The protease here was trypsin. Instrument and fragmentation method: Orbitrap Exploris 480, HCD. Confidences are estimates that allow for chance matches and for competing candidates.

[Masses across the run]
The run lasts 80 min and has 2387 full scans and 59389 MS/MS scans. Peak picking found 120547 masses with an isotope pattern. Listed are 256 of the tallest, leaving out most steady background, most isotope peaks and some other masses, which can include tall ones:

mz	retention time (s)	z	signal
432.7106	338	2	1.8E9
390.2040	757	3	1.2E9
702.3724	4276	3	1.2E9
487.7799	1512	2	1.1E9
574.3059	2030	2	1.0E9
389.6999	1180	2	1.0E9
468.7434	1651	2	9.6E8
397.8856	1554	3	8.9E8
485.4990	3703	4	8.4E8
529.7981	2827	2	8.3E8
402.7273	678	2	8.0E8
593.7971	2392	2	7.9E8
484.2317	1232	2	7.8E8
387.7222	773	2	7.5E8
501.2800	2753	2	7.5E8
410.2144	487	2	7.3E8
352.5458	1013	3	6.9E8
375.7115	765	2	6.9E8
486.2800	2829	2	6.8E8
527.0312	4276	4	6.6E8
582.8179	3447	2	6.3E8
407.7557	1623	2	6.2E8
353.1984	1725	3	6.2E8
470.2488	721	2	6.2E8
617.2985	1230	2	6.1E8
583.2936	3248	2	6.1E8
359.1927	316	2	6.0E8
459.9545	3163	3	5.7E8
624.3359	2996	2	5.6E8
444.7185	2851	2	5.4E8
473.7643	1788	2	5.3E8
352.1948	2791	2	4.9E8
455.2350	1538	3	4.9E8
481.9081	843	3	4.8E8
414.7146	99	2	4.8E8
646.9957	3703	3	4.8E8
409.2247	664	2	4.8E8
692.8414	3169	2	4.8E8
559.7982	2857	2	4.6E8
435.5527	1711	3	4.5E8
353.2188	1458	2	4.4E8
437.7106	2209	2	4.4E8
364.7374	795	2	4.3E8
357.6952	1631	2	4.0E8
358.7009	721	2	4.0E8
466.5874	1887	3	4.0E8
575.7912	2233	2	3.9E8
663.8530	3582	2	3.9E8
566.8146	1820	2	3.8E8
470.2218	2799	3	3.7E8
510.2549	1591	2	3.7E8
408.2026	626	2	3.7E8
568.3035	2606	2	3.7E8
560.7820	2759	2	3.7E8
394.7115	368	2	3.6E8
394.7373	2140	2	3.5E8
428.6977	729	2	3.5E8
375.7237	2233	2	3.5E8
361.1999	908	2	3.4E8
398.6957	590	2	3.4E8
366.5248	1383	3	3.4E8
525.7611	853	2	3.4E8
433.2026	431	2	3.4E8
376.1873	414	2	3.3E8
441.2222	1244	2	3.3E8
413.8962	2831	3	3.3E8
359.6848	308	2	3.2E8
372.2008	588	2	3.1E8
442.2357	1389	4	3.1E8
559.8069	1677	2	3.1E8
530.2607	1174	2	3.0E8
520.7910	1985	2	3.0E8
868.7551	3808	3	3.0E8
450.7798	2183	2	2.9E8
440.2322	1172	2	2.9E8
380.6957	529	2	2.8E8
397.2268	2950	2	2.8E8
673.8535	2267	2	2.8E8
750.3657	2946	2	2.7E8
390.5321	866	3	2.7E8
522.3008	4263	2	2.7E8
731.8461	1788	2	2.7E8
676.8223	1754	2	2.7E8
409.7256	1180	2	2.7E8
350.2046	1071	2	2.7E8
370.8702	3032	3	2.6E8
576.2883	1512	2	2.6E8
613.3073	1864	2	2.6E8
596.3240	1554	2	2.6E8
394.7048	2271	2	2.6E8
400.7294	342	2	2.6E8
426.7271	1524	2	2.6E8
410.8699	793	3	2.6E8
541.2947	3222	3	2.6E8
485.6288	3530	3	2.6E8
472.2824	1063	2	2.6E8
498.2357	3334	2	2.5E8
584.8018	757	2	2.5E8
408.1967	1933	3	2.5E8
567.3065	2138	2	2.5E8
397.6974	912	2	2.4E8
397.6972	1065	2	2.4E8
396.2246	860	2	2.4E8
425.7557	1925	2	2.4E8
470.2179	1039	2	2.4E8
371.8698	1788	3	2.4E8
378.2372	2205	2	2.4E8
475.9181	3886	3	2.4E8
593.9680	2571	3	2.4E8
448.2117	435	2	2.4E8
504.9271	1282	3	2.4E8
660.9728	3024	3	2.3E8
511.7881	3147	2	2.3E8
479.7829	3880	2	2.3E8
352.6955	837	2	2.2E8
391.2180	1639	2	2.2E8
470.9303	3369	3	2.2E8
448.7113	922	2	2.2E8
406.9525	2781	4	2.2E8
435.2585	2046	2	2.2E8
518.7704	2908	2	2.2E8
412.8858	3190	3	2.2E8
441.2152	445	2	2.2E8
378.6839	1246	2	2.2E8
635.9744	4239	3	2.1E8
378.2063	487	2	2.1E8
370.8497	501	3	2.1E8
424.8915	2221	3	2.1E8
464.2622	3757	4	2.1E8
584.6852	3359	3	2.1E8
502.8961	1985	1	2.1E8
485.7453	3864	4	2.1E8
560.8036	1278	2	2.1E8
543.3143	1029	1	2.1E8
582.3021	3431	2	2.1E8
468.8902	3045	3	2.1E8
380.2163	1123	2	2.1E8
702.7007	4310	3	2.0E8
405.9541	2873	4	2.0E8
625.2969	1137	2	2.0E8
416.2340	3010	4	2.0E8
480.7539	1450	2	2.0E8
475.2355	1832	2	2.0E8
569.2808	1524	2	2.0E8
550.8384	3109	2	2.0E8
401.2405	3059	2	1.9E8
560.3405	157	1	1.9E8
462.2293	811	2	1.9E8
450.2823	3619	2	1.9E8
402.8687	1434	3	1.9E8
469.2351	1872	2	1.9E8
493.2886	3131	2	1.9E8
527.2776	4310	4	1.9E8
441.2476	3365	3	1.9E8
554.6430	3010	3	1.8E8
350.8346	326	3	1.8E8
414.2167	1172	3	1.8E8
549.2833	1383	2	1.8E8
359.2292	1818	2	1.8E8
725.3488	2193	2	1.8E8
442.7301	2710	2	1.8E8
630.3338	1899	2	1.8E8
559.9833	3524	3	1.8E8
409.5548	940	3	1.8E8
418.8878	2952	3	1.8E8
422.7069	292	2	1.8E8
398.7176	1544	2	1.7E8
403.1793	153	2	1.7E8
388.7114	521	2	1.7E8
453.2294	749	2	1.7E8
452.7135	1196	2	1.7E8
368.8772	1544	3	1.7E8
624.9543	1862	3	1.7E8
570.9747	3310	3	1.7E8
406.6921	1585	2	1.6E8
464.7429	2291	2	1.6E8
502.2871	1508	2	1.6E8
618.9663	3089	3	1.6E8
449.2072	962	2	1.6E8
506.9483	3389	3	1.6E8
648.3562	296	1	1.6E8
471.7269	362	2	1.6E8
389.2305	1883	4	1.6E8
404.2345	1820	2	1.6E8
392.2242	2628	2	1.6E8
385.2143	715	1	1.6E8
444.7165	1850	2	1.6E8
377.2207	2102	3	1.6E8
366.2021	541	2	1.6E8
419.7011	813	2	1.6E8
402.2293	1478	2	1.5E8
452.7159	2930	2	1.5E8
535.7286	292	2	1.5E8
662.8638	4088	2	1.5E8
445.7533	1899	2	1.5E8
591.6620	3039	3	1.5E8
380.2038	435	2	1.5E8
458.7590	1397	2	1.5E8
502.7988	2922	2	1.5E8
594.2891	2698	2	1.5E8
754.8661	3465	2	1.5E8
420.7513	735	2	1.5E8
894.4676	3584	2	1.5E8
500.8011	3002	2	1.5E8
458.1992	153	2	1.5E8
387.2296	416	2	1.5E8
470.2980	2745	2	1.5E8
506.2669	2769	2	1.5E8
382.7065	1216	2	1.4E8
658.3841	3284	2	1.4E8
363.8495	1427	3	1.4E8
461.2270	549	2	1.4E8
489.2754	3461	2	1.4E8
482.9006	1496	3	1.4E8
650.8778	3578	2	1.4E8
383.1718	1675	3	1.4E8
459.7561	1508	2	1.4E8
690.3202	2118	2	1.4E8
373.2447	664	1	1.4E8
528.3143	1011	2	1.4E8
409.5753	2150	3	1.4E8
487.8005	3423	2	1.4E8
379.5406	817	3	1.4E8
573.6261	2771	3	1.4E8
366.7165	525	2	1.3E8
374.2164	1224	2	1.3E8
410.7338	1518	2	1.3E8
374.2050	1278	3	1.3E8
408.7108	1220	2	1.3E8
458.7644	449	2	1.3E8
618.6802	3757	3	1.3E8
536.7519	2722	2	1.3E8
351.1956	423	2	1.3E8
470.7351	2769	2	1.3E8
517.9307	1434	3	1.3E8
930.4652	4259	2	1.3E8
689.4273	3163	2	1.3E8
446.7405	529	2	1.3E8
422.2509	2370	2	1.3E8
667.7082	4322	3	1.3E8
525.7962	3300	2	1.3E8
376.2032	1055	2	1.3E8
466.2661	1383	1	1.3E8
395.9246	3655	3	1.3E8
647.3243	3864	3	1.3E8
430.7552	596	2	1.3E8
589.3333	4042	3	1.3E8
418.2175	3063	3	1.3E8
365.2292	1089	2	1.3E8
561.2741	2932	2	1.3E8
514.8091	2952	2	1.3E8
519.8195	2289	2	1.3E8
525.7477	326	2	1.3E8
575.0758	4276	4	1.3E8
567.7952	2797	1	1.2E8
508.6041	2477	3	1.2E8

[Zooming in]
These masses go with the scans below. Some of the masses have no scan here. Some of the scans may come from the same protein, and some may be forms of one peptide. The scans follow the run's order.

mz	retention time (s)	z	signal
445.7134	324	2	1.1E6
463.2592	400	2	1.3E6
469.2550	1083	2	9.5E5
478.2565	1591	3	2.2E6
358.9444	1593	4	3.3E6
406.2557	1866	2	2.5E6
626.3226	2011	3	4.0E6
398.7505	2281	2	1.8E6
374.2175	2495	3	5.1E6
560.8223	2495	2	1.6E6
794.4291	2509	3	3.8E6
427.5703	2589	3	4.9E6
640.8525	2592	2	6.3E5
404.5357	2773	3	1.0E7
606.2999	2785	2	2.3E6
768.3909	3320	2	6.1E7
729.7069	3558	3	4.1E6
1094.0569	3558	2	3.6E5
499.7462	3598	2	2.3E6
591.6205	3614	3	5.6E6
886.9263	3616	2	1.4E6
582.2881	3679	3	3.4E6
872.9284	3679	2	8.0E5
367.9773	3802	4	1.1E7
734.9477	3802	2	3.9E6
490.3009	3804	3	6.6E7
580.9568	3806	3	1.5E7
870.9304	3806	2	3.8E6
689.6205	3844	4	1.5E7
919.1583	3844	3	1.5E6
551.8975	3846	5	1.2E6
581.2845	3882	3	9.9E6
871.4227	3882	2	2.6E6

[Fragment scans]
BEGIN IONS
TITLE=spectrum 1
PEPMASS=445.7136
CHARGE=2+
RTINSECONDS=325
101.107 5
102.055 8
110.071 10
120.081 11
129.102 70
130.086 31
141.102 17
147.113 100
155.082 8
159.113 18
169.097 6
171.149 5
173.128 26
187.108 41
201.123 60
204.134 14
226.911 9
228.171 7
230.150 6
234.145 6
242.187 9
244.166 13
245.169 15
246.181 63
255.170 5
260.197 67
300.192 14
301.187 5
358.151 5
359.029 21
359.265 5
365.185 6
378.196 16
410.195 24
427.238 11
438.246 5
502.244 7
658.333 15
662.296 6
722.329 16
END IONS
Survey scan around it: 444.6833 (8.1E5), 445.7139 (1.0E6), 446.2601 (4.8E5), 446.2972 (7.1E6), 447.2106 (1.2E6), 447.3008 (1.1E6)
Call: APGYHM[Oxidation]AK (confidence 99%)
Peak annotations: 147.113: y1, 129.102: y1-H2O, 201.123: y2-NH3, 130.086: y1-NH3, 410.195: y7^2, 141.102: a2, 722.329: y6, 378.196: y7-CH4SO^2, 658.333: y6-CH4SO, 110.071: imm H, 502.244: y4, 169.097: b2, 365.185: y3, 358.151: internal GYH, 301.187: y3-CH4SO, 438.246: y4-CH4SO, 101.107: imm K

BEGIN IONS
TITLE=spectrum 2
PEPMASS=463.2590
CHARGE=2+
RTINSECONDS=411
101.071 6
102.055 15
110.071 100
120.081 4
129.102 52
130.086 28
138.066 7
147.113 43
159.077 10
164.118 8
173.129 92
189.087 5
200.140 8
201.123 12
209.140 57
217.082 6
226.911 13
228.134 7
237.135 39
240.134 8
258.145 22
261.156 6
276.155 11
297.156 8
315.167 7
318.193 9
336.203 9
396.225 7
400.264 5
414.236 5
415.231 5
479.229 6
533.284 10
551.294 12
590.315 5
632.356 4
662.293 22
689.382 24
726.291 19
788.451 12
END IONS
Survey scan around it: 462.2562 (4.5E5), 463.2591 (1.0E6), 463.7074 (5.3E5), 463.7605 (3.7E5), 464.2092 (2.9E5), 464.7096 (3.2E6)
Call: HVVQSVEK (confidence 99%)
Peak annotations: 110.071: imm H, 209.140: a2, 129.102: y1-H2O, 147.113: y1, 237.135: b2, 130.086: y1-NH3, 689.382: y6, 258.145: y2-H2O, 102.055: imm E, 551.294: b5, 788.451: y7, 276.155: y2, 533.284: b5-H2O, 336.203: b3, 318.193: b3-H2O, 200.140: internal VQ-CO, 297.156: internal VQS-H2O, 228.134: internal VQ, 315.167: internal VQS, 101.071: imm Q, 414.236: internal VVQS, 590.315: y5, 632.356: b6-H2O

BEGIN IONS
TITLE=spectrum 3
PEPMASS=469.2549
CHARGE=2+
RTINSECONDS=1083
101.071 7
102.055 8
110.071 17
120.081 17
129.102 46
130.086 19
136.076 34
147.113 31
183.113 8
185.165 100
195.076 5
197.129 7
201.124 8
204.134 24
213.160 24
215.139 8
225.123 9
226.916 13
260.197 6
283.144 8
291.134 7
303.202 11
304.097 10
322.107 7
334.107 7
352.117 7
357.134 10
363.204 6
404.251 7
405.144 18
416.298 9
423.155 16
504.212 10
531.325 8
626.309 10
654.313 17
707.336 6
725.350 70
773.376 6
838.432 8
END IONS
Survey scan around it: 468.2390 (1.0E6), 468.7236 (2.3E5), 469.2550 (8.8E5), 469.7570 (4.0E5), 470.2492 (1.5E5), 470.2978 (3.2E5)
Call: VIASM[Dioxidation]TVGK (confidence 90%)
Peak annotations: 185.165: a2, 725.350: y7, 129.102: y1-H2O, 147.113: y1, 213.160: b2, 204.134: y2, 130.086: y1-NH3, 654.313: y6, 423.155: internal ASM[Dioxidation]T, 303.202: y3, 304.097: internal ASM[Dioxidation]-H2O, 838.432: y8, 183.113: internal TV-H2O, 201.124: internal TV, 322.107: internal ASM[Dioxidation], 334.107: internal SM[Dioxidation]T-H2O, 404.251: y4, 352.117: internal SM[Dioxidation]T, 707.336: y7-H2O

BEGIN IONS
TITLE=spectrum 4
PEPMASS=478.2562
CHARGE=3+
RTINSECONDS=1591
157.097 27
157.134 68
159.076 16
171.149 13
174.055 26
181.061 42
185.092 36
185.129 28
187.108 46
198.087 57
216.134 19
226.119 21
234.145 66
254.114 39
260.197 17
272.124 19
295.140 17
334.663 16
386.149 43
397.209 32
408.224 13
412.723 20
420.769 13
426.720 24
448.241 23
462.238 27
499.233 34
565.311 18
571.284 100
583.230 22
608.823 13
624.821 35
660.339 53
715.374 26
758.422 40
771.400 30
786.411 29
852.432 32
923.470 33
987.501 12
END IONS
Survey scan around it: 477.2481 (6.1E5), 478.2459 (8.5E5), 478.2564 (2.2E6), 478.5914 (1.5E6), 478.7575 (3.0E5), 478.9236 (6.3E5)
Call: IASEASRLAHYSK (confidence 90%)
Peak annotations: 157.134: a2, 234.145: y2, 660.339: y12^2, 624.821: y11^2, 397.209: y3, 185.129: b2, 715.374: b7, 216.134: y2-H2O

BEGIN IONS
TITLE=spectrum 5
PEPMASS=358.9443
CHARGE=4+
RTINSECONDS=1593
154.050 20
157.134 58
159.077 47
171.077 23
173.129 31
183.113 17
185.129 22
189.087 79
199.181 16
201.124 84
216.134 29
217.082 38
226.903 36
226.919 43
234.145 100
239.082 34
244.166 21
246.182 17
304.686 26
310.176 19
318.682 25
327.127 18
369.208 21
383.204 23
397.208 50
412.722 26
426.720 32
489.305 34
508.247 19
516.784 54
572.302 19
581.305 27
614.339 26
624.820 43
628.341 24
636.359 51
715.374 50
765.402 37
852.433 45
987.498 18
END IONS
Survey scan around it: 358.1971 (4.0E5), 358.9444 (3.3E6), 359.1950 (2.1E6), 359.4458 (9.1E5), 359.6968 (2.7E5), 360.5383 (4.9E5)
Same neutral mass as scan 4, at another charge and at about the same time. Recurring here: that scan's b2, b7, y2, y3 and y11^2.
Call: IASEASRLAHYSK (confidence 99%)
Peak annotations: 234.145: y2, 157.134: a2, 516.784: y9^2, 715.374: b7, 397.208: y3, 624.820: y11^2, 216.134: y2-H2O, 581.305: y10^2, 185.129: b2, 244.166: a3, 572.302: y10-H2O^2

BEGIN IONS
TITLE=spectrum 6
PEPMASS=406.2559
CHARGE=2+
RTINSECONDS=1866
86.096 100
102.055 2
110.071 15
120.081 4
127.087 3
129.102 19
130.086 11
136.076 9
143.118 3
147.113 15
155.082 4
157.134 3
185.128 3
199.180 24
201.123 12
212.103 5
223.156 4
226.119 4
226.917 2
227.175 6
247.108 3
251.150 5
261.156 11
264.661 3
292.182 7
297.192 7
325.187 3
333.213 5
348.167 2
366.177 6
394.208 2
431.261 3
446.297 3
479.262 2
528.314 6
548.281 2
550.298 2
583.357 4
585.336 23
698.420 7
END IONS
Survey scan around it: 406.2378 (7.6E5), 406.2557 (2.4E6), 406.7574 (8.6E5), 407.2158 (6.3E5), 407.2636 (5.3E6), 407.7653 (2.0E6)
Call: ILGPGLNK (confidence 95%)
Peak annotations: 86.096: imm L/I, 199.180: a2, 585.336: y6, 129.102: y1-H2O, 147.113: y1, 130.086: y1-NH3, 261.156: y2, 698.420: y7, 528.314: y5, 227.175: b2, 212.103: internal GPG, 155.082: internal GP, 264.661: y5^2, 431.261: y4, 127.087: internal GP-CO, 325.187: internal LGPG

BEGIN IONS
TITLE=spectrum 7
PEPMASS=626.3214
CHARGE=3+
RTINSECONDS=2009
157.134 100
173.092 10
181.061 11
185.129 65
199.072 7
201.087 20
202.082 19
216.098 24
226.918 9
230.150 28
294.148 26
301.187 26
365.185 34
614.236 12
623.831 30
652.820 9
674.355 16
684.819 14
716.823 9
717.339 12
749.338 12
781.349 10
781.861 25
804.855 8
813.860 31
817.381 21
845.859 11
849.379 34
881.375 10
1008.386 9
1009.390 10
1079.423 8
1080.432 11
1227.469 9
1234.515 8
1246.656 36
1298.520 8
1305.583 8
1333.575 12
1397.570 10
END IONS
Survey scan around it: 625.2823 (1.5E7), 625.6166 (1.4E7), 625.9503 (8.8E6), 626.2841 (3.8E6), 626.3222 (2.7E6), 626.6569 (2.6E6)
Call: SQSNLTPEQQRYLNAK (confidence 60%)
Peak annotations: 1246.656: y10, 623.831: y10^2, 216.098: b2, 674.355: y11^2, 199.072: b2-NH3

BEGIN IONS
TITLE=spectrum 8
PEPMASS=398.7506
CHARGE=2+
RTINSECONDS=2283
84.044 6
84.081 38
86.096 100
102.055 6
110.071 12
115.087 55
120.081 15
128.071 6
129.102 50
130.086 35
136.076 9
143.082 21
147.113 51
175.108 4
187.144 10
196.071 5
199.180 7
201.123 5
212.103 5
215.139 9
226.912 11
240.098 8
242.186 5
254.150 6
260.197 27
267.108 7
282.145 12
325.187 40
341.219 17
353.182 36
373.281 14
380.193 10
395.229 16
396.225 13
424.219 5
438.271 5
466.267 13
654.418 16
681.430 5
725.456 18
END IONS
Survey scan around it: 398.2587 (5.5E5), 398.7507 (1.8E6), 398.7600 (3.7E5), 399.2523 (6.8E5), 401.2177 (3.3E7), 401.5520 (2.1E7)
Call: [Gln->pyro-Glu]-QQALLLK (confidence 30%); or [Gln->pyro-Glu]-QQAILIK (confidence 30%)
Peak annotations under the best match: 86.096: imm L/I, 147.113: y1, 129.102: y1-H2O, 84.081: imm K-NH3, 130.086: y1-NH3, 260.197: y2, 373.281: y3, 396.225: a4, 240.098: b2, 84.044: a1, 212.103: a2, 242.186: y2-H2O, 424.219: b4

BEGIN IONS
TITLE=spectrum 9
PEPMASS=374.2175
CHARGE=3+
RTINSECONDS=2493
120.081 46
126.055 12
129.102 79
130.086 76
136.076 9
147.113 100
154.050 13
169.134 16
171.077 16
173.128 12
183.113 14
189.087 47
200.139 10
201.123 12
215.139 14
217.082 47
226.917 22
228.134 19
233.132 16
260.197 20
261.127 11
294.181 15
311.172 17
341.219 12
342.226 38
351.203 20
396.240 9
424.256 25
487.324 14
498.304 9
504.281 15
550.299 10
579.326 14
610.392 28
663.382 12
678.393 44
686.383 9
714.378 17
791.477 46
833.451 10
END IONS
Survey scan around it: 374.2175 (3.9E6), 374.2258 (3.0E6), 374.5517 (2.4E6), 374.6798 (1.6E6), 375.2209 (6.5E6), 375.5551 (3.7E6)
Call: LSEIVREFK (confidence 99%)
Peak annotations: 147.113: y1, 129.102: y1-H2O, 130.086: y1-NH3, 189.087: internal SE-CO, 217.082: internal SE, 120.081: imm F, 791.477: y6, 678.393: y5, 504.281: y8^2, 294.181: y2, 183.113: b2-H2O, 579.326: y4, 201.123: b2, 173.128: a2, 396.240: y6^2, 498.304: internal EIVR

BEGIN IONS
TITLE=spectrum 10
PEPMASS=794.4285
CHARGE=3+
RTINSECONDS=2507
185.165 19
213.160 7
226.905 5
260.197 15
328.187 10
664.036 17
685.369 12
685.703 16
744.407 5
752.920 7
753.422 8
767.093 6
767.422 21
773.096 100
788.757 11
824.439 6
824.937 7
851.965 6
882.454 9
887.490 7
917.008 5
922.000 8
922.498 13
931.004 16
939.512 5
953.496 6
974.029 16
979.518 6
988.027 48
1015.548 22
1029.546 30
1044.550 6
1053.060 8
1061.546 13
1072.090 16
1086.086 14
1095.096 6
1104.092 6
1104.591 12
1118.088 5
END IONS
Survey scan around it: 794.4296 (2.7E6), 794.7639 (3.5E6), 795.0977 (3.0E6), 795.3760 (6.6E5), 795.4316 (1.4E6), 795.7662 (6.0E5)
Call: no confident match

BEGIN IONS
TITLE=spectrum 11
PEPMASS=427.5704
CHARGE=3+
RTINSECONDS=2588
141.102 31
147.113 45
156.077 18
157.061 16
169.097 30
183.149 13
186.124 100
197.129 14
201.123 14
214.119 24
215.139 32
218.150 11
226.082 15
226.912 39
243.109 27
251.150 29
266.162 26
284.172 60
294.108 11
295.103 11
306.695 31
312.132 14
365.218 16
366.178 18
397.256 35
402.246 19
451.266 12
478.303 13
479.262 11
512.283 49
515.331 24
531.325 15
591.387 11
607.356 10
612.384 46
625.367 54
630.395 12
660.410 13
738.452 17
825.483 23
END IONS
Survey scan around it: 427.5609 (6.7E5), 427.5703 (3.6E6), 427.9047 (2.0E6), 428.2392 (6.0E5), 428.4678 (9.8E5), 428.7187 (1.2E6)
Call: NVNQSLLDLHK (confidence 99%)
Peak annotations: 186.124: a2, 284.172: y2, 625.367: y5, 512.283: y4, 147.113: y1, 397.256: y3, 251.150: internal LH, 243.109: internal NQ, 266.162: y2-H2O, 214.119: b2, 825.483: y7, 366.178: internal DLH, 738.452: y6, 201.123: internal SL, 479.262: internal LDLH, 607.356: y5-H2O

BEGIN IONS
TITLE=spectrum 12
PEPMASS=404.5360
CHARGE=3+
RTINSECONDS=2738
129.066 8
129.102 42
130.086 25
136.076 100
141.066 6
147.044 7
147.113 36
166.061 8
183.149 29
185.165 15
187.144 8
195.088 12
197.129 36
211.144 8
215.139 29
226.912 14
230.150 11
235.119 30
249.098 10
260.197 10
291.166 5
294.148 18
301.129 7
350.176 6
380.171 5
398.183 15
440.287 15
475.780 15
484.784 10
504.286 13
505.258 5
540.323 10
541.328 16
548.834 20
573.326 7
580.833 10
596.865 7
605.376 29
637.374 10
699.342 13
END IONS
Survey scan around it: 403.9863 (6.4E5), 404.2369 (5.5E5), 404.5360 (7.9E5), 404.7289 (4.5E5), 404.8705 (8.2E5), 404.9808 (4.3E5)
Call: YPHYFPLM[Oxidation]K (confidence 99%)
Peak annotations: 136.076: imm Y, 129.102: y1-H2O, 147.113: y1, 130.086: y1-NH3, 294.148: y2, 440.287: y4-CH4SO, 398.183: b3, 504.286: y4, 230.150: y2-CH4SO, 380.171: b3-H2O

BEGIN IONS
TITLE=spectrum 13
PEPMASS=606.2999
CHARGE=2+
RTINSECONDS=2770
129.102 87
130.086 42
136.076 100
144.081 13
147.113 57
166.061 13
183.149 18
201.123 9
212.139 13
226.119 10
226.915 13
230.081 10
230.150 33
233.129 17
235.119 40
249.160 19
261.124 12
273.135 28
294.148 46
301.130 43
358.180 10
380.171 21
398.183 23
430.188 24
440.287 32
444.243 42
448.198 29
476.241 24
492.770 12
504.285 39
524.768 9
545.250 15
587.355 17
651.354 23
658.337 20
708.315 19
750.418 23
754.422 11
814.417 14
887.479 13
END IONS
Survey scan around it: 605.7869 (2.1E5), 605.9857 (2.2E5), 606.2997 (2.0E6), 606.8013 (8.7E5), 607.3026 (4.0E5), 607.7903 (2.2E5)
Same neutral mass as scan 12, in a different charge state. The peaks in common include that scan's b3, y1, y2 and y4.
Call: YPHYFPLM[Oxidation]K (confidence 99%)
Peak annotations: 136.076: imm Y, 129.102: y1-H2O, 147.113: y1, 294.148: y2, 301.130: internal HY, 444.243: y7-CH4SO^2, 130.086: y1-NH3, 235.119: internal PH, 504.285: y4, 230.150: y2-CH4SO, 440.287: y4-CH4SO, 448.198: internal HYF, 273.135: internal HY-CO, 476.241: y7^2, 750.418: y6-CH4SO, 398.183: b3, 651.354: y5, 380.171: b3-H2O, 708.315: b5, 233.129: a2, 587.355: y5-CH4SO, 545.250: internal PHYF, 814.417: y6, 887.479: y7-CH4SO, 261.124: b2, 492.770: y8-CH4SO^2, 358.180: internal PLM[Oxidation], 524.768: y8^2

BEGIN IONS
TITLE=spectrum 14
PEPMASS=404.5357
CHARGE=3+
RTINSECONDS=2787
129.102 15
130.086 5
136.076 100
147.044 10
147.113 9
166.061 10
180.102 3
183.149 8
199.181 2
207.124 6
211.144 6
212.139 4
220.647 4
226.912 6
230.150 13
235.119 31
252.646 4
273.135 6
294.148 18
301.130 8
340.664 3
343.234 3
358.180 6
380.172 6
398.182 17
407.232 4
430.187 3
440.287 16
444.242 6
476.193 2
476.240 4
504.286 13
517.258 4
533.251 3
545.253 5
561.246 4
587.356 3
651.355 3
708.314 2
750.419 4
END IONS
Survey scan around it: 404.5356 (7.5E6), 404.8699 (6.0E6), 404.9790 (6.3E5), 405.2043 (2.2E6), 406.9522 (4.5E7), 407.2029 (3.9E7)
Same neutral mass as scan 13, at another charge and at about the same time. Recurring here: that scan's b3, b5, y1, y2, y4, y5 and y7^2.
Call: YPHYFPLM[Oxidation]K (confidence 99%)
Peak annotations: 136.076: imm Y, 235.119: internal PH, 294.148: y2, 398.182: b3, 440.287: y4-CH4SO, 129.102: y1-H2O, 504.286: y4, 230.150: y2-CH4SO, 147.113: y1, 183.149: internal PL-CO, 301.130: internal HY, 207.124: internal PH-CO, 273.135: internal HY-CO, 358.180: internal PLM[Oxidation], 211.144: internal PL, 444.242: y7-CH4SO^2, 380.172: b3-H2O, 130.086: y1-NH3, 545.253: internal PHYF, 252.646: y4^2, 561.246: b4, 407.232: y3, 220.647: y4-CH4SO^2, 750.419: y6-CH4SO, 476.240: y7^2, 651.355: y5, 587.356: y5-CH4SO, 533.251: b8^2, 343.234: y3-CH4SO, 708.314: b5

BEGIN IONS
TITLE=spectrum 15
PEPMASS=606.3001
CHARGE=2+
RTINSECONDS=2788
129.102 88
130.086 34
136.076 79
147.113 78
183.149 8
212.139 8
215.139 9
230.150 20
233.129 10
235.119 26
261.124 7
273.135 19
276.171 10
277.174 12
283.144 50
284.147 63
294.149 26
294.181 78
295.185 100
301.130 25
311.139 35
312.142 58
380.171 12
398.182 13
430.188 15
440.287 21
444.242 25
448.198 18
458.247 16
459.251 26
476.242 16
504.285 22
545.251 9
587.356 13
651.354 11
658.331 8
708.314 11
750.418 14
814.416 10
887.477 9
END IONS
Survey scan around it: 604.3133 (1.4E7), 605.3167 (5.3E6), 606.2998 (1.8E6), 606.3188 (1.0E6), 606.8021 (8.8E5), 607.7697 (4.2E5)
Same neutral mass as scan 14, in a different charge state and at about the same time. Recurring here: that scan's b3, b5, y1, y2, y4, y5 and y7^2.
Call: YPHYFPLM[Oxidation]K (confidence 99%)
Peak annotations: 129.102: y1-H2O, 136.076: imm Y, 147.113: y1, 130.086: y1-NH3, 294.149: y2, 444.242: y7-CH4SO^2, 504.285: y4, 440.287: y4-CH4SO, 230.150: y2-CH4SO, 448.198: internal HYF, 476.242: y7^2, 750.418: y6-CH4SO, 398.182: b3, 587.356: y5-CH4SO, 380.171: b3-H2O, 708.314: b5, 651.354: y5, 814.416: y6, 233.129: a2, 545.251: internal PHYF, 887.477: y7-CH4SO, 261.124: b2

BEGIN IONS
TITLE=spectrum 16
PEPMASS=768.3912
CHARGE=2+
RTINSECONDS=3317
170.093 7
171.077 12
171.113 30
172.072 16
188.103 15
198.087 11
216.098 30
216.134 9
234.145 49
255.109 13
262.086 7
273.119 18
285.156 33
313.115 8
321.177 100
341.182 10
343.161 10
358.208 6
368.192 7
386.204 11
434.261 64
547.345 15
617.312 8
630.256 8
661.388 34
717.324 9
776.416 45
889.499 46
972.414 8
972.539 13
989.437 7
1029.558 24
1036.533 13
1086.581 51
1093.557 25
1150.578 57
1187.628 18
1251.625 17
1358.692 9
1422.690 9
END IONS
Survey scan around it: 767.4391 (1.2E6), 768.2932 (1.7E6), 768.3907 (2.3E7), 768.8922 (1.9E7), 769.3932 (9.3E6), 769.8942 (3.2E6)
Call: IGNTGGM[Dioxidation]LDNILASK (confidence 80%)
Peak annotations: 1150.578: y11, 234.145: y2, 285.156: b3, 171.113: b2, 216.098: internal TGG, 1093.557: y10, 273.119: internal GNT, 1251.625: y12, 1036.533: y9, 255.109: internal GNT-H2O, 386.204: b4, 198.087: internal TGG-H2O, 343.161: internal LDN, 216.134: y2-H2O, 1422.690: y14, 617.312: y12-H2O^2, 368.192: b4-H2O, 358.208: a4

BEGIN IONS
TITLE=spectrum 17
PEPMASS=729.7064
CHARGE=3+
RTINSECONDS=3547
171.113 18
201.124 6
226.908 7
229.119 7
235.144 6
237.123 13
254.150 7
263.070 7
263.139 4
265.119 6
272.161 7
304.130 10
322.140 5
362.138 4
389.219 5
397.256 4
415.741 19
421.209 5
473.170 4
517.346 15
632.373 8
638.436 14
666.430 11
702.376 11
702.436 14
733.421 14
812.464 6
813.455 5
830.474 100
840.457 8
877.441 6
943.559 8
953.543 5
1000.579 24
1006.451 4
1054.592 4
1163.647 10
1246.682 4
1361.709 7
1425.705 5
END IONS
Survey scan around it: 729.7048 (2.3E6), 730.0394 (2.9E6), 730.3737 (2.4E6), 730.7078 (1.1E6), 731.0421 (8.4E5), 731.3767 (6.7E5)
Call: IGTYVEVDM[Oxidation]YGLPTDTIRK (confidence 99%)
Peak annotations: 830.474: y7, 1000.579: y9, 415.741: y7^2, 171.113: b2, 517.346: y4, 733.421: y6, 237.123: internal TY-CO, 1163.647: y10, 304.130: internal GTY-H2O, 943.559: y8, 632.373: y5, 229.119: internal VE, 272.161: b3, 263.070: internal DM[Oxidation], 1361.709: y12-CH4SO, 254.150: b3-H2O, 265.119: internal TY, 812.464: y7-H2O, 201.124: internal VE-CO, 235.144: internal YV-CO, 322.140: internal GTY, 1425.705: y12, 421.209: internal GTYV, 813.455: y7-NH3, 263.139: internal YV, 362.138: internal VDM[Oxidation], 1006.451: b9-H2O, 1246.682: y11-CH4SO

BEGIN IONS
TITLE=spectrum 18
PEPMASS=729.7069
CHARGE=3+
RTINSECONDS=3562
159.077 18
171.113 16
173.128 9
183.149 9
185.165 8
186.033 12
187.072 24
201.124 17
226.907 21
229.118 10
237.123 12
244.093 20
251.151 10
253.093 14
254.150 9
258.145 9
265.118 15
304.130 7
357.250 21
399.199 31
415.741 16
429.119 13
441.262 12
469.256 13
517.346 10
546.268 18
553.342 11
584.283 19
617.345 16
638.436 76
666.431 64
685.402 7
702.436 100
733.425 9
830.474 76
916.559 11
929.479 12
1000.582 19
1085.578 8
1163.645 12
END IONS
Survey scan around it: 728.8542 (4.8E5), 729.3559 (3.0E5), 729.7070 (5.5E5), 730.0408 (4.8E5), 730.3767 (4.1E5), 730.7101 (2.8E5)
Same precursor as scan 17 and at about the same time. Recurring here: that scan's b2, y4, y6, y7, y7^2, y9 and y10.
Call: IGTYVEVDM[Oxidation]YGLPTDTIRK (confidence 90%)
Peak annotations: 830.474: y7, 1000.582: y9, 171.113: b2, 415.741: y7^2, 1163.645: y10, 517.346: y4, 254.150: b3-H2O, 733.425: y6

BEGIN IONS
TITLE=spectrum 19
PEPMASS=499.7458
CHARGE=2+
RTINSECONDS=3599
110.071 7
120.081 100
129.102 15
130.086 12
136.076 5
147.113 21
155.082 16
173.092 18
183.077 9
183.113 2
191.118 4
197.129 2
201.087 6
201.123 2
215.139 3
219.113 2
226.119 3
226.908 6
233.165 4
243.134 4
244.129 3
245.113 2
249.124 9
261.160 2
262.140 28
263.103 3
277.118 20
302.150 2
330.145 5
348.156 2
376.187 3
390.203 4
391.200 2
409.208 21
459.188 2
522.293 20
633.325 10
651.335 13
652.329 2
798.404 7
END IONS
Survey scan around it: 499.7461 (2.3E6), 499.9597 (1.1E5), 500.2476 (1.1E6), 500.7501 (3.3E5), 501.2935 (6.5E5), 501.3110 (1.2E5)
Call: EAFLEFDK (confidence 50%); or EAFELFDK (confidence 25%)
Peak annotations under the best match: 120.081: imm F, 262.140: y2, 147.113: y1, 409.208: y3, 277.118: internal EF, 173.092: a2, 129.102: y1-H2O, 651.335: y5, 130.086: y1-NH3, 633.325: y5-H2O, 183.077: b2-H2O, 249.124: internal EF-CO, 798.404: y6, 201.087: b2, 330.145: b3-H2O, 390.203: internal FLE, 191.118: internal AF-CO, 243.134: internal LE, 233.165: internal FL-CO, 215.139: internal LE-CO, 244.129: y2-H2O, 263.103: internal FD, 348.156: b3, 261.160: internal FL, 219.113: internal AF, 391.200: y3-H2O, 245.113: y2-NH3

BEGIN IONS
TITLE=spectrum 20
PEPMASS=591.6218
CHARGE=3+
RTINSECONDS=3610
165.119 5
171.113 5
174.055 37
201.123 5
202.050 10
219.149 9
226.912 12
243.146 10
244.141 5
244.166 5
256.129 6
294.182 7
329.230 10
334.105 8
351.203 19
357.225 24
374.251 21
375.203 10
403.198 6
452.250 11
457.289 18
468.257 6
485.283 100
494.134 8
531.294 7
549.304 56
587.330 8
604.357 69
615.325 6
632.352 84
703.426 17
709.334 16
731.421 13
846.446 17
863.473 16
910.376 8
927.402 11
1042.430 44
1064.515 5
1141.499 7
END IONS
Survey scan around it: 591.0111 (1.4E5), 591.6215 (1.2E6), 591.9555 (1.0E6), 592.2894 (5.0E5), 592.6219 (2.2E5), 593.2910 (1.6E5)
Call: RSIQFVDW[Dioxidation]C[Carbamidomethyl]PTGFK (confidence 90%)
Peak annotations: 485.283: b4, 632.352: b5, 604.357: a5, 549.304: y5, 1042.430: y8, 357.225: b3, 351.203: y3, 457.289: a4, 846.446: b7, 703.426: a6, 709.334: y6, 731.421: b6, 927.402: y7, 452.250: y4, 243.146: b4^2, 375.203: internal QFV, 329.230: a3, 334.105: internal DW[Dioxidation], 910.376: y7-NH3, 494.134: internal DW[Dioxidation]C[Carbamidomethyl], 294.182: y2, 531.294: y5-H2O, 1141.499: y9, 403.198: internal PTGF, 615.325: b5-NH3, 256.129: internal PTG, 468.257: b4-NH3, 1064.515: b8, 201.123: internal SI, 244.141: b2

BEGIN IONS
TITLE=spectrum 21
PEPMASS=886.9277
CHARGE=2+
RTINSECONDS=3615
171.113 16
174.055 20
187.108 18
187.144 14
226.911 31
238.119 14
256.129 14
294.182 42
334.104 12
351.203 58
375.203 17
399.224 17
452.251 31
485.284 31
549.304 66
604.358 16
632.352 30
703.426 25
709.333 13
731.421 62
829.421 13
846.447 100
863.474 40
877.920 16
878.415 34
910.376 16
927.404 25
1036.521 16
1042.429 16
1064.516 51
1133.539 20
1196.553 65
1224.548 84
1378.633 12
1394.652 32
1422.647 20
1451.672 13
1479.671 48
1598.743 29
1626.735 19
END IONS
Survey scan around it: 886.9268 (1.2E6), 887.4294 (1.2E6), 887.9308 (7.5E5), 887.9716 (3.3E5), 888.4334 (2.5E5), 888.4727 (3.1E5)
Same neutral mass as scan 20, at another charge and at about the same time. The peaks in common include that scan's b8, y2, y3, y4, y5, y6, y7 and y8.
Call: RSIQFVDW[Dioxidation]C[Carbamidomethyl]PTGFK (confidence 90%)
Peak annotations: 846.447: b7, 1224.548: b9, 549.304: y5, 1196.553: a9, 731.421: b6, 351.203: y3, 1064.516: b8, 1479.671: b12, 294.182: y2, 878.415: prec-NH3^2, 1394.652: a11, 452.251: y4, 485.284: b4, 632.352: b5, 1598.743: y13-H2O, 703.426: a6, 927.404: y7, 1422.647: b11, 1626.735: b13, 375.203: internal QFV, 1036.521: a8, 910.376: y7-NH3, 604.358: a5, 1042.429: y8, 877.920: prec-H2O^2, 256.129: internal PTG, 238.119: internal PTG-H2O, 1451.672: a12, 829.421: b7-NH3, 709.333: y6, 334.104: internal DW[Dioxidation]

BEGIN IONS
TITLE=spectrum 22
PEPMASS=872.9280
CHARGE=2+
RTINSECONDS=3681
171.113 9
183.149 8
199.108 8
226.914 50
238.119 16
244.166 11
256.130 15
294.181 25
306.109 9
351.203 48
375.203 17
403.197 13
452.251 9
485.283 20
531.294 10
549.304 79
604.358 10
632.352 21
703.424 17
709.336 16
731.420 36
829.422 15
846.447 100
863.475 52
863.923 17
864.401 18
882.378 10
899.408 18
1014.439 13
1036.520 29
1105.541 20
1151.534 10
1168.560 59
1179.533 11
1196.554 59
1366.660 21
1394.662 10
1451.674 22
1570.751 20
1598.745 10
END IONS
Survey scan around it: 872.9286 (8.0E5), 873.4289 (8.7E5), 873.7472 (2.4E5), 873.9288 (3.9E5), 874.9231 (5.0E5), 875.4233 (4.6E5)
Against scan 21, the neutral mass is about 28.00 Da lighter. Shared peaks include scan 21's b5, b6, b7, y2, y3, y4, y5 and y6. Moved by the same mass: scan 21's b8 to 1036.520, b9 to 1196.554, b11 to 1394.662, b12 to 1451.674, b13 to 1598.745.
Call: RSIQFVDW[Trp->Kynurenin]C[Carbamidomethyl]PTGFK (confidence 90%)
Peak annotations: 846.447: b7, 549.304: y5, 1168.560: a9, 1196.554: b9, 351.203: y3, 731.420: b6, 1036.520: b8, 294.181: y2, 1451.674: b12, 1366.660: a11, 632.352: b5, 1570.751: a13, 485.283: b4, 899.408: y7, 863.923: prec-H2O^2, 375.203: internal QFV, 703.424: a6, 709.336: y6, 238.119: internal PTG-H2O, 829.422: b7-NH3, 256.130: internal PTG, 403.197: internal PTGF, 1014.439: y8, 1179.533: b9-NH3, 531.294: y5-H2O, 882.378: y7-NH3, 604.358: a5, 1394.662: b11, 1598.745: b13, 171.113: internal PT-CO, 452.251: y4, 306.109: internal DW[Trp->Kynurenin], 199.108: internal PT

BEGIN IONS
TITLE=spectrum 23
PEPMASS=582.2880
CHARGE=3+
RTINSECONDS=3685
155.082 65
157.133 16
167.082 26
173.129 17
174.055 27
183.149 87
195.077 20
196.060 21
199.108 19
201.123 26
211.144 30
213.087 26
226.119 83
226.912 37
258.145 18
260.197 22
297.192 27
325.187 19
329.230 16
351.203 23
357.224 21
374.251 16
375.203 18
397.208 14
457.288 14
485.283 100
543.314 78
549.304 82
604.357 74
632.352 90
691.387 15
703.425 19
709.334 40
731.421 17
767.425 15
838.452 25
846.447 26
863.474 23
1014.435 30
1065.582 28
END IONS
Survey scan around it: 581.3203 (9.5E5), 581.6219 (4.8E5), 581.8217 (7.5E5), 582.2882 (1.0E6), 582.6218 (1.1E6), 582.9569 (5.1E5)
Same neutral mass as scan 22, at another charge and at about the same time. Recurring here: that scan's b4, b5, b6, b7, y3, y5, y6 and y8.
Call: RSIQFVDW[Trp->Kynurenin]C[Carbamidomethyl]PTGFK (confidence 90%)
Peak annotations: 485.283: b4, 632.352: b5, 549.304: y5, 604.357: a5, 709.334: y6, 1014.435: y8, 846.447: b7, 351.203: y3, 357.224: b3, 703.425: a6, 375.203: internal QFV, 731.421: b6, 329.230: a3, 457.288: a4

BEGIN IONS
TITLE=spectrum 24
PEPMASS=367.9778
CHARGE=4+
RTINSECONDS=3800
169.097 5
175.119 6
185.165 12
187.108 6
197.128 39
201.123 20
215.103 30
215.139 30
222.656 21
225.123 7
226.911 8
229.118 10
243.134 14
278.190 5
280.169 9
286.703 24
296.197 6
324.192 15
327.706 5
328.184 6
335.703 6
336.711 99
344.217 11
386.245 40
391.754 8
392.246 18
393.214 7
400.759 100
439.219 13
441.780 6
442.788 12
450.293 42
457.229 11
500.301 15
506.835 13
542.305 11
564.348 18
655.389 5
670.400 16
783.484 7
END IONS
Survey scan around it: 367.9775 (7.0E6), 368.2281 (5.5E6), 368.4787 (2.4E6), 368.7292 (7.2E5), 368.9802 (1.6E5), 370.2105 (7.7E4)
Call: EIVDLVLDRIRK (confidence 99%)
Peak annotations: 400.759: y6^2, 450.293: y7^2, 215.139: a2, 215.103: internal VD, 286.703: y4^2, 201.123: internal DL-CO, 392.246: y6-NH3^2, 564.348: y9^2, 670.400: y5-NH3, 324.192: b3-H2O, 243.134: b2, 439.219: b4-H2O, 506.835: y8^2, 344.217: y5^2, 457.229: b4, 229.118: internal DL, 391.754: y6-H2O^2, 225.123: b2-H2O, 783.484: y6-NH3, 187.108: internal VD-CO, 441.780: y7-NH3^2, 328.184: internal IVD, 335.703: y5-NH3^2, 278.190: y4-NH3^2

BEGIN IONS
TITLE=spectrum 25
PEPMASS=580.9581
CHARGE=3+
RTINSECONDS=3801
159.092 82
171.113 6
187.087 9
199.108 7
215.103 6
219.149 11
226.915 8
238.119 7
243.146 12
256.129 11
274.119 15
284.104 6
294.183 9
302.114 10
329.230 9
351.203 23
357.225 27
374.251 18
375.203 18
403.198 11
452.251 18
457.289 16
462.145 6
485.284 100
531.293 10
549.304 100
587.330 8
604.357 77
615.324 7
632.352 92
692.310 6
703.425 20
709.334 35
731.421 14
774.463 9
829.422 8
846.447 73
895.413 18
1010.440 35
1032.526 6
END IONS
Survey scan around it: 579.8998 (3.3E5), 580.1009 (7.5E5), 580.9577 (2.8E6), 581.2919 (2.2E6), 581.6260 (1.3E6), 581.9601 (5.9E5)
Relative to scan 22, this peptide measures about 3.99 Da lighter. Shared peaks include scan 22's b5, b6, b7, y2, y3, y4, y5 and y6. Shifted by that mass: that scan's b8 to 1032.526, y7 to 895.413, y8 to 1010.440.
Call: RSIQFVDWC[Carbamidomethyl]PTGFK (confidence 99%)
Peak annotations: 549.304: y5, 485.284: b4, 632.352: b5, 159.092: imm W, 604.357: a5, 846.447: b7, 709.334: y6, 1010.440: y8, 357.225: b3, 351.203: y3, 703.425: a6, 895.413: y7, 452.251: y4, 375.203: internal QFV, 457.289: a4, 274.119: internal DW-CO, 731.421: b6, 243.146: b4^2, 403.198: internal PTGF, 256.129: internal PTG, 531.293: y5-H2O, 302.114: internal DW, 294.183: y2, 329.230: a3, 829.422: b7-NH3, 615.324: b5-NH3, 238.119: internal PTG-H2O, 199.108: internal PT, 462.145: internal DWC[Carbamidomethyl], 1032.526: b8, 692.310: y6-NH3, 215.103: internal VD, 171.113: internal PT-CO

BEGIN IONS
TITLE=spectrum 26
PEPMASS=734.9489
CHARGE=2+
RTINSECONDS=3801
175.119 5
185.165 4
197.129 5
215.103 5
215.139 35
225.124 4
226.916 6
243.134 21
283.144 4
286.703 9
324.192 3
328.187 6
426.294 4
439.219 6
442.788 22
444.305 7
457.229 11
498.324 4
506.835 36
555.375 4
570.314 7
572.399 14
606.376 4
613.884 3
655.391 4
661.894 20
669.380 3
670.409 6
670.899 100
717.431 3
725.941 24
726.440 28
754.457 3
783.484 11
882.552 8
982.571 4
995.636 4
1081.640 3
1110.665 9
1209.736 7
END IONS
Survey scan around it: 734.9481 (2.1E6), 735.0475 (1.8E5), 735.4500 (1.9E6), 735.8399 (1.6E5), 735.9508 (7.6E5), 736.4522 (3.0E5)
The same neutral mass as scan 24, at another charge and at about the same time. The peaks in common include scan 24's b2, b4 and y8^2.
Call: EIVDLVLDRIRK (confidence 99%)
Peak annotations: 506.835: y8^2, 215.139: a2, 726.440: prec-NH3^2, 725.941: prec-H2O^2, 243.134: b2, 661.894: b11^2, 572.399: y4, 457.229: b4, 783.484: y6-NH3, 1110.665: y9-NH3, 882.552: y7-NH3, 1209.736: y10-NH3, 570.314: b5, 439.219: b4-H2O, 328.187: internal IVD, 215.103: internal VD, 995.636: y8-NH3, 225.124: b2-H2O, 498.324: y8-NH3^2, 426.294: internal RIR, 555.375: y4-NH3, 324.192: b3-H2O, 613.884: y10^2, 669.380: b6

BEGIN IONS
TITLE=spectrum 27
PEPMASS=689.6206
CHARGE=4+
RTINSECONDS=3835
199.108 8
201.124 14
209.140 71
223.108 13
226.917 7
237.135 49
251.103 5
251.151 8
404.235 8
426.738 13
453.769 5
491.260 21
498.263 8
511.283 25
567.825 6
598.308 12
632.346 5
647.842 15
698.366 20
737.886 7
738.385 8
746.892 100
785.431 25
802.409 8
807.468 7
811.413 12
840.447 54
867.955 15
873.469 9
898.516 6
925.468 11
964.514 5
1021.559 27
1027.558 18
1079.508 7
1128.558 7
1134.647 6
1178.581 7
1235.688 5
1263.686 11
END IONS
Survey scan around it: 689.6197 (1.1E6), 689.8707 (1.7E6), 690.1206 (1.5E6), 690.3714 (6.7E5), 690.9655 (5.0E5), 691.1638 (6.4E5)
Call: HVPRAVFVDLEPTVVDEVRTGTYR (confidence 99%)
Peak annotations: 746.892: y13^2, 209.140: a2, 840.447: y22^3, 237.135: b2, 1021.559: b9, 511.283: b9^2, 491.260: y8^2, 698.366: y12^2, 867.955: y15^2, 647.842: y11^2, 201.124: internal TV, 426.738: y7^2, 811.413: y14^2, 598.308: y10^2, 1263.686: b11, 925.468: y16^2, 873.469: y23^3, 802.409: y14-H2O^2, 404.235: b7^2, 498.263: y13^3, 738.385: y13-NH3^2, 199.108: internal PT, 807.468: b7, 737.886: y13-H2O^2, 1178.581: y10-NH3, 1079.508: y9-NH3, 1134.647: b10, 567.825: b10^2, 632.346: b11^2, 453.769: b8^2, 1235.688: a11

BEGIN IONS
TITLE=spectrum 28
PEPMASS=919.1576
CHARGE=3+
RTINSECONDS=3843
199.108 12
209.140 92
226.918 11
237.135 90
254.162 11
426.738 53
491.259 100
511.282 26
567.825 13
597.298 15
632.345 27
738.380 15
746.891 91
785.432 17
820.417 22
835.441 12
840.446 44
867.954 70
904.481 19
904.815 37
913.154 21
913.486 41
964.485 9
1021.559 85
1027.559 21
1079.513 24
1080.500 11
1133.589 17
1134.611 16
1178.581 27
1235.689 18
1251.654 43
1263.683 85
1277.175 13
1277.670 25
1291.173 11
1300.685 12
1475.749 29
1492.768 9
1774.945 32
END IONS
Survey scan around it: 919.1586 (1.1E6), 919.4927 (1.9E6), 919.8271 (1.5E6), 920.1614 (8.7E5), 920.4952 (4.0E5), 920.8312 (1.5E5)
The same neutral mass as scan 27, at another charge and at about the same time. The peaks in common include scan 27's b10^2, b11, b11^2, y7^2, y8^2, y13^2, y15^2 and y22^3.
Call: HVPRAVFVDLEPTVVDEVRTGTYR (confidence 90%)
Peak annotations: 491.259: y8^2, 209.140: a2, 746.891: y13^2, 237.135: b2, 1021.559: b9, 1263.683: b11, 867.954: y15^2, 426.738: y7^2, 840.446: y22^3, 1251.654: y22-NH3^2, 913.486: prec-NH3^3, 1774.945: b16, 1475.749: y13-NH3, 1178.581: y10-NH3, 632.345: b11^2, 511.282: b9^2, 1079.513: y9-NH3, 913.154: prec-H2O^3, 1235.689: a11, 1133.589: y20^2, 738.380: y13-NH3^2, 597.298: y5, 567.825: b10^2, 835.441: y7-NH3, 199.108: internal PT, 1300.685: y23-H2O^2, 254.162: internal PR, 1291.173: b23^2, 1492.768: y13, 964.485: y8-NH3

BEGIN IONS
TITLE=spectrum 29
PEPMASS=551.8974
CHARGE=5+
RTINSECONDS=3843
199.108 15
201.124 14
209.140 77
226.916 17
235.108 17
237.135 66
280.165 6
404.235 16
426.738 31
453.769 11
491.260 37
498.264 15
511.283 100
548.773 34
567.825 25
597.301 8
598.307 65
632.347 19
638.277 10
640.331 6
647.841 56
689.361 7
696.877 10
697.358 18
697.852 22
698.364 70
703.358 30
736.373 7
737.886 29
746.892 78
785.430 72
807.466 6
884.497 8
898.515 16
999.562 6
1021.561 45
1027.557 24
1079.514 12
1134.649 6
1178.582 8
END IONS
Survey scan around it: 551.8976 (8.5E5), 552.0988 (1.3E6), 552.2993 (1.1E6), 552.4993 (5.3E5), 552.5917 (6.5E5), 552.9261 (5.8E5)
The same neutral mass as scan 28, at another charge and at about the same time. Recurring here: that scan's b9, b9^2, b10^2, b11^2, y5, y7^2, y8^2 and y13^2.
Call: HVPRAVFVDLEPTVVDEVRTGTYR (confidence 99%)
Peak annotations: 511.283: b9^2, 746.892: y13^2, 209.140: a2, 698.364: y12^2, 237.135: b2, 598.307: y10^2, 647.841: y11^2, 1021.561: b9, 491.260: y8^2, 548.773: y9^2, 426.738: y7^2, 737.886: y13-H2O^2, 567.825: b10^2, 632.347: b11^2, 404.235: b7^2, 199.108: internal PT, 498.264: y13^3, 201.124: internal TV, 1079.514: y9-NH3, 453.769: b8^2, 597.301: y5, 1178.582: y10-NH3, 736.373: y6-NH3, 689.361: y12-H2O^2, 1134.649: b10, 807.466: b7

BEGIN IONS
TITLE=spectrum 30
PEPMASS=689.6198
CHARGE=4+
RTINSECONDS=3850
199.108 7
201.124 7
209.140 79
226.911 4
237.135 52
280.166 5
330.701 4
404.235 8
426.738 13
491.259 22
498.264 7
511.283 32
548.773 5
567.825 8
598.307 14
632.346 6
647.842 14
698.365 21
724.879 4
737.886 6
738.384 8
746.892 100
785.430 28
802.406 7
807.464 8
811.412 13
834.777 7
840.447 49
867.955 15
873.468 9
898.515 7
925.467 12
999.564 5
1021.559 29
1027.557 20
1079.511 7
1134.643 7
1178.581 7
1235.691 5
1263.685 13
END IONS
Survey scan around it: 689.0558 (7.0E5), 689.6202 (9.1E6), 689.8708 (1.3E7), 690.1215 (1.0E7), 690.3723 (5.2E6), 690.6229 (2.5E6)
Same neutral mass as scan 29, in a different charge state and at about the same time. The peaks in common include that scan's y7^2, y8^2, y9^2, y10^2, y11^2, y12^2, y13^2 and y13^3.
Call: HVPRAVFVDLEPTVVDEVRTGTYR (confidence 99%)
Peak annotations: 746.892: y13^2, 209.140: a2, 237.135: b2, 840.447: y22^3, 511.283: b9^2, 1021.559: b9, 491.259: y8^2, 698.365: y12^2, 867.955: y15^2, 598.307: y10^2, 647.842: y11^2, 1263.685: b11, 426.738: y7^2, 811.412: y14^2, 925.467: y16^2, 873.468: y23^3, 807.464: b7, 567.825: b10^2, 738.384: y13-NH3^2, 404.235: b7^2, 199.108: internal PT, 1178.581: y10-NH3, 802.406: y14-H2O^2, 1079.511: y9-NH3, 201.124: internal TV, 498.264: y13^3, 1134.643: b10, 632.346: b11^2, 737.886: y13-H2O^2, 548.773: y9^2, 1235.691: a11, 330.701: b6^2

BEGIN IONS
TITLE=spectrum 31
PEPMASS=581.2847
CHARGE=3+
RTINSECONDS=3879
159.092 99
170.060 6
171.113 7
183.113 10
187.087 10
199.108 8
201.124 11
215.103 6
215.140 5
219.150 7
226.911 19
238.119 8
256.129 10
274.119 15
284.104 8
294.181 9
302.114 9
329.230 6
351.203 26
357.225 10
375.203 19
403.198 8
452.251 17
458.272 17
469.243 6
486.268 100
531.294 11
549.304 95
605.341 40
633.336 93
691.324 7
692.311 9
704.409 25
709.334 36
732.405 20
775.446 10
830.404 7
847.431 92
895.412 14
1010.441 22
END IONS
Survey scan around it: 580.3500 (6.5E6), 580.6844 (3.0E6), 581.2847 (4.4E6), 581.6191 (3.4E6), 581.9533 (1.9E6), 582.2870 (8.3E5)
Compared with scan 25, this peptide measures about 0.98 Da heavier. Recurring here: scan 25's b3, y2, y3, y4, y5, y6, y7 and y8. Shifted by that mass: scan 25's b4 to 486.268, b5 to 633.336, b6 to 732.405, b7 to 847.431.
Call: RSIQ[Deamidated]FVDWC[Carbamidomethyl]PTGFK (confidence 98%)
Peak annotations: 486.268: b4, 159.092: imm W, 549.304: y5, 633.336: b5, 847.431: b7, 605.341: a5, 709.334: y6, 351.203: y3, 704.409: a6, 1010.441: y8, 732.405: b6, 458.272: a4, 452.251: y4, 274.119: internal DW-CO, 895.412: y7, 201.124: internal SI, 531.294: y5-H2O, 256.129: internal PTG, 357.225: b3, 183.113: internal SI-H2O, 294.181: y2, 302.114: internal DW, 692.311: y6-NH3, 199.108: internal PT, 403.198: internal PTGF, 238.119: internal PTG-H2O, 171.113: internal PT-CO, 691.324: y6-H2O, 830.404: b7-NH3, 215.103: internal VD, 329.230: a3, 469.243: b4-NH3

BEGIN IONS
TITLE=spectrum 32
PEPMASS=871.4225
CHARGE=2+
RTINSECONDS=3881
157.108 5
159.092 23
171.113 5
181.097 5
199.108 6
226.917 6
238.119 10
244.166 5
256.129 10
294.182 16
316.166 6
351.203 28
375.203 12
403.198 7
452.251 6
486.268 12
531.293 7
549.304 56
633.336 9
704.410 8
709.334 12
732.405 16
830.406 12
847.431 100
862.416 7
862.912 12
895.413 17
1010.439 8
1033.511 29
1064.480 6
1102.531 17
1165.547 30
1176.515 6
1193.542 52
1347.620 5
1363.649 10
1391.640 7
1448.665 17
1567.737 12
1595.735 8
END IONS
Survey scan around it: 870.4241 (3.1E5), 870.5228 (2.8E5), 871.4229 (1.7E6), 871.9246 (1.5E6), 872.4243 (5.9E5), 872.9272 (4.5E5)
The same neutral mass as scan 31, in a different charge state and at about the same time. Shared peaks include scan 31's b7, y2, y3, y4, y5, y6, y7 and y8.
Call: RSIQ[Deamidated]FVDWC[Carbamidomethyl]PTGFK (confidence 95%)
Peak annotations: 847.431: b7, 549.304: y5, 1193.542: b9, 1165.547: a9, 1033.511: b8, 351.203: y3, 159.092: imm W, 895.413: y7, 1448.665: b12, 294.182: y2, 732.405: b6, 1567.737: y13-H2O, 709.334: y6, 830.406: b7-NH3, 862.912: prec-NH3^2, 486.268: b4, 238.119: internal PTG-H2O, 256.129: internal PTG, 1363.649: a11, 633.336: b5, 704.410: a6, 1010.439: y8, 1595.735: b13, 862.416: prec-H2O^2, 1391.640: b11, 403.198: internal PTGF, 531.293: y5-H2O, 199.108: internal PT, 1176.515: b9-NH3, 452.251: y4, 171.113: internal PT-CO, 181.097: internal PT-H2O

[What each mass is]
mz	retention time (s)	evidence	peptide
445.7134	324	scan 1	APGYHM[Oxidation]AK
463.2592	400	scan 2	HVVQSVEK
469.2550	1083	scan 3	VIASM[Dioxidation]TVGK
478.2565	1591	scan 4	IASEASRLAHYSK
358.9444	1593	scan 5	IASEASRLAHYSK
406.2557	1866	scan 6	ILGPGLNK
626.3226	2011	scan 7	SQSNLTPEQQRYLNAK (uncertain)
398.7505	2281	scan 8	[Gln->pyro-Glu]-QQALLLK (only a guess)
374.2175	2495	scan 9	LSEIVREFK
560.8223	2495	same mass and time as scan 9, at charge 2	LSEIVREFK
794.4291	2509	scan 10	not assigned
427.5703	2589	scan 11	NVNQSLLDLHK
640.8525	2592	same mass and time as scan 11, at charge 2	NVNQSLLDLHK
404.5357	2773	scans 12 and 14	YPHYFPLM[Oxidation]K
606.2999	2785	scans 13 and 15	YPHYFPLM[Oxidation]K
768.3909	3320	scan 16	IGNTGGM[Dioxidation]LDNILASK (uncertain)
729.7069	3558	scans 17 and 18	IGTYVEVDM[Oxidation]YGLPTDTIRK
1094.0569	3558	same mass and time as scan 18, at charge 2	IGTYVEVDM[Oxidation]YGLPTDTIRK
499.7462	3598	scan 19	EAFLEFDK (uncertain)
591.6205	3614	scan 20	RSIQFVDW[Dioxidation]C[Carbamidomethyl]PTGFK
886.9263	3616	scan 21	RSIQFVDW[Dioxidation]C[Carbamidomethyl]PTGFK
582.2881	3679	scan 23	RSIQFVDW[Trp->Kynurenin]C[Carbamidomethyl]PTGFK
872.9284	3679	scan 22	RSIQFVDW[Trp->Kynurenin]C[Carbamidomethyl]PTGFK
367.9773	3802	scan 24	EIVDLVLDRIRK
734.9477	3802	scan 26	EIVDLVLDRIRK
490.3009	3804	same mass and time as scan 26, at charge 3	EIVDLVLDRIRK
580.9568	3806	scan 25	RSIQFVDWC[Carbamidomethyl]PTGFK
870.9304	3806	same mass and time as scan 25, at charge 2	RSIQFVDWC[Carbamidomethyl]PTGFK
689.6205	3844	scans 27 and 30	HVPRAVFVDLEPTVVDEVRTGTYR
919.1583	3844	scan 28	HVPRAVFVDLEPTVVDEVRTGTYR
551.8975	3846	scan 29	HVPRAVFVDLEPTVVDEVRTGTYR
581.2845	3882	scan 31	RSIQ[Deamidated]FVDWC[Carbamidomethyl]PTGFK
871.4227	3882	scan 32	RSIQ[Deamidated]FVDWC[Carbamidomethyl]PTGFK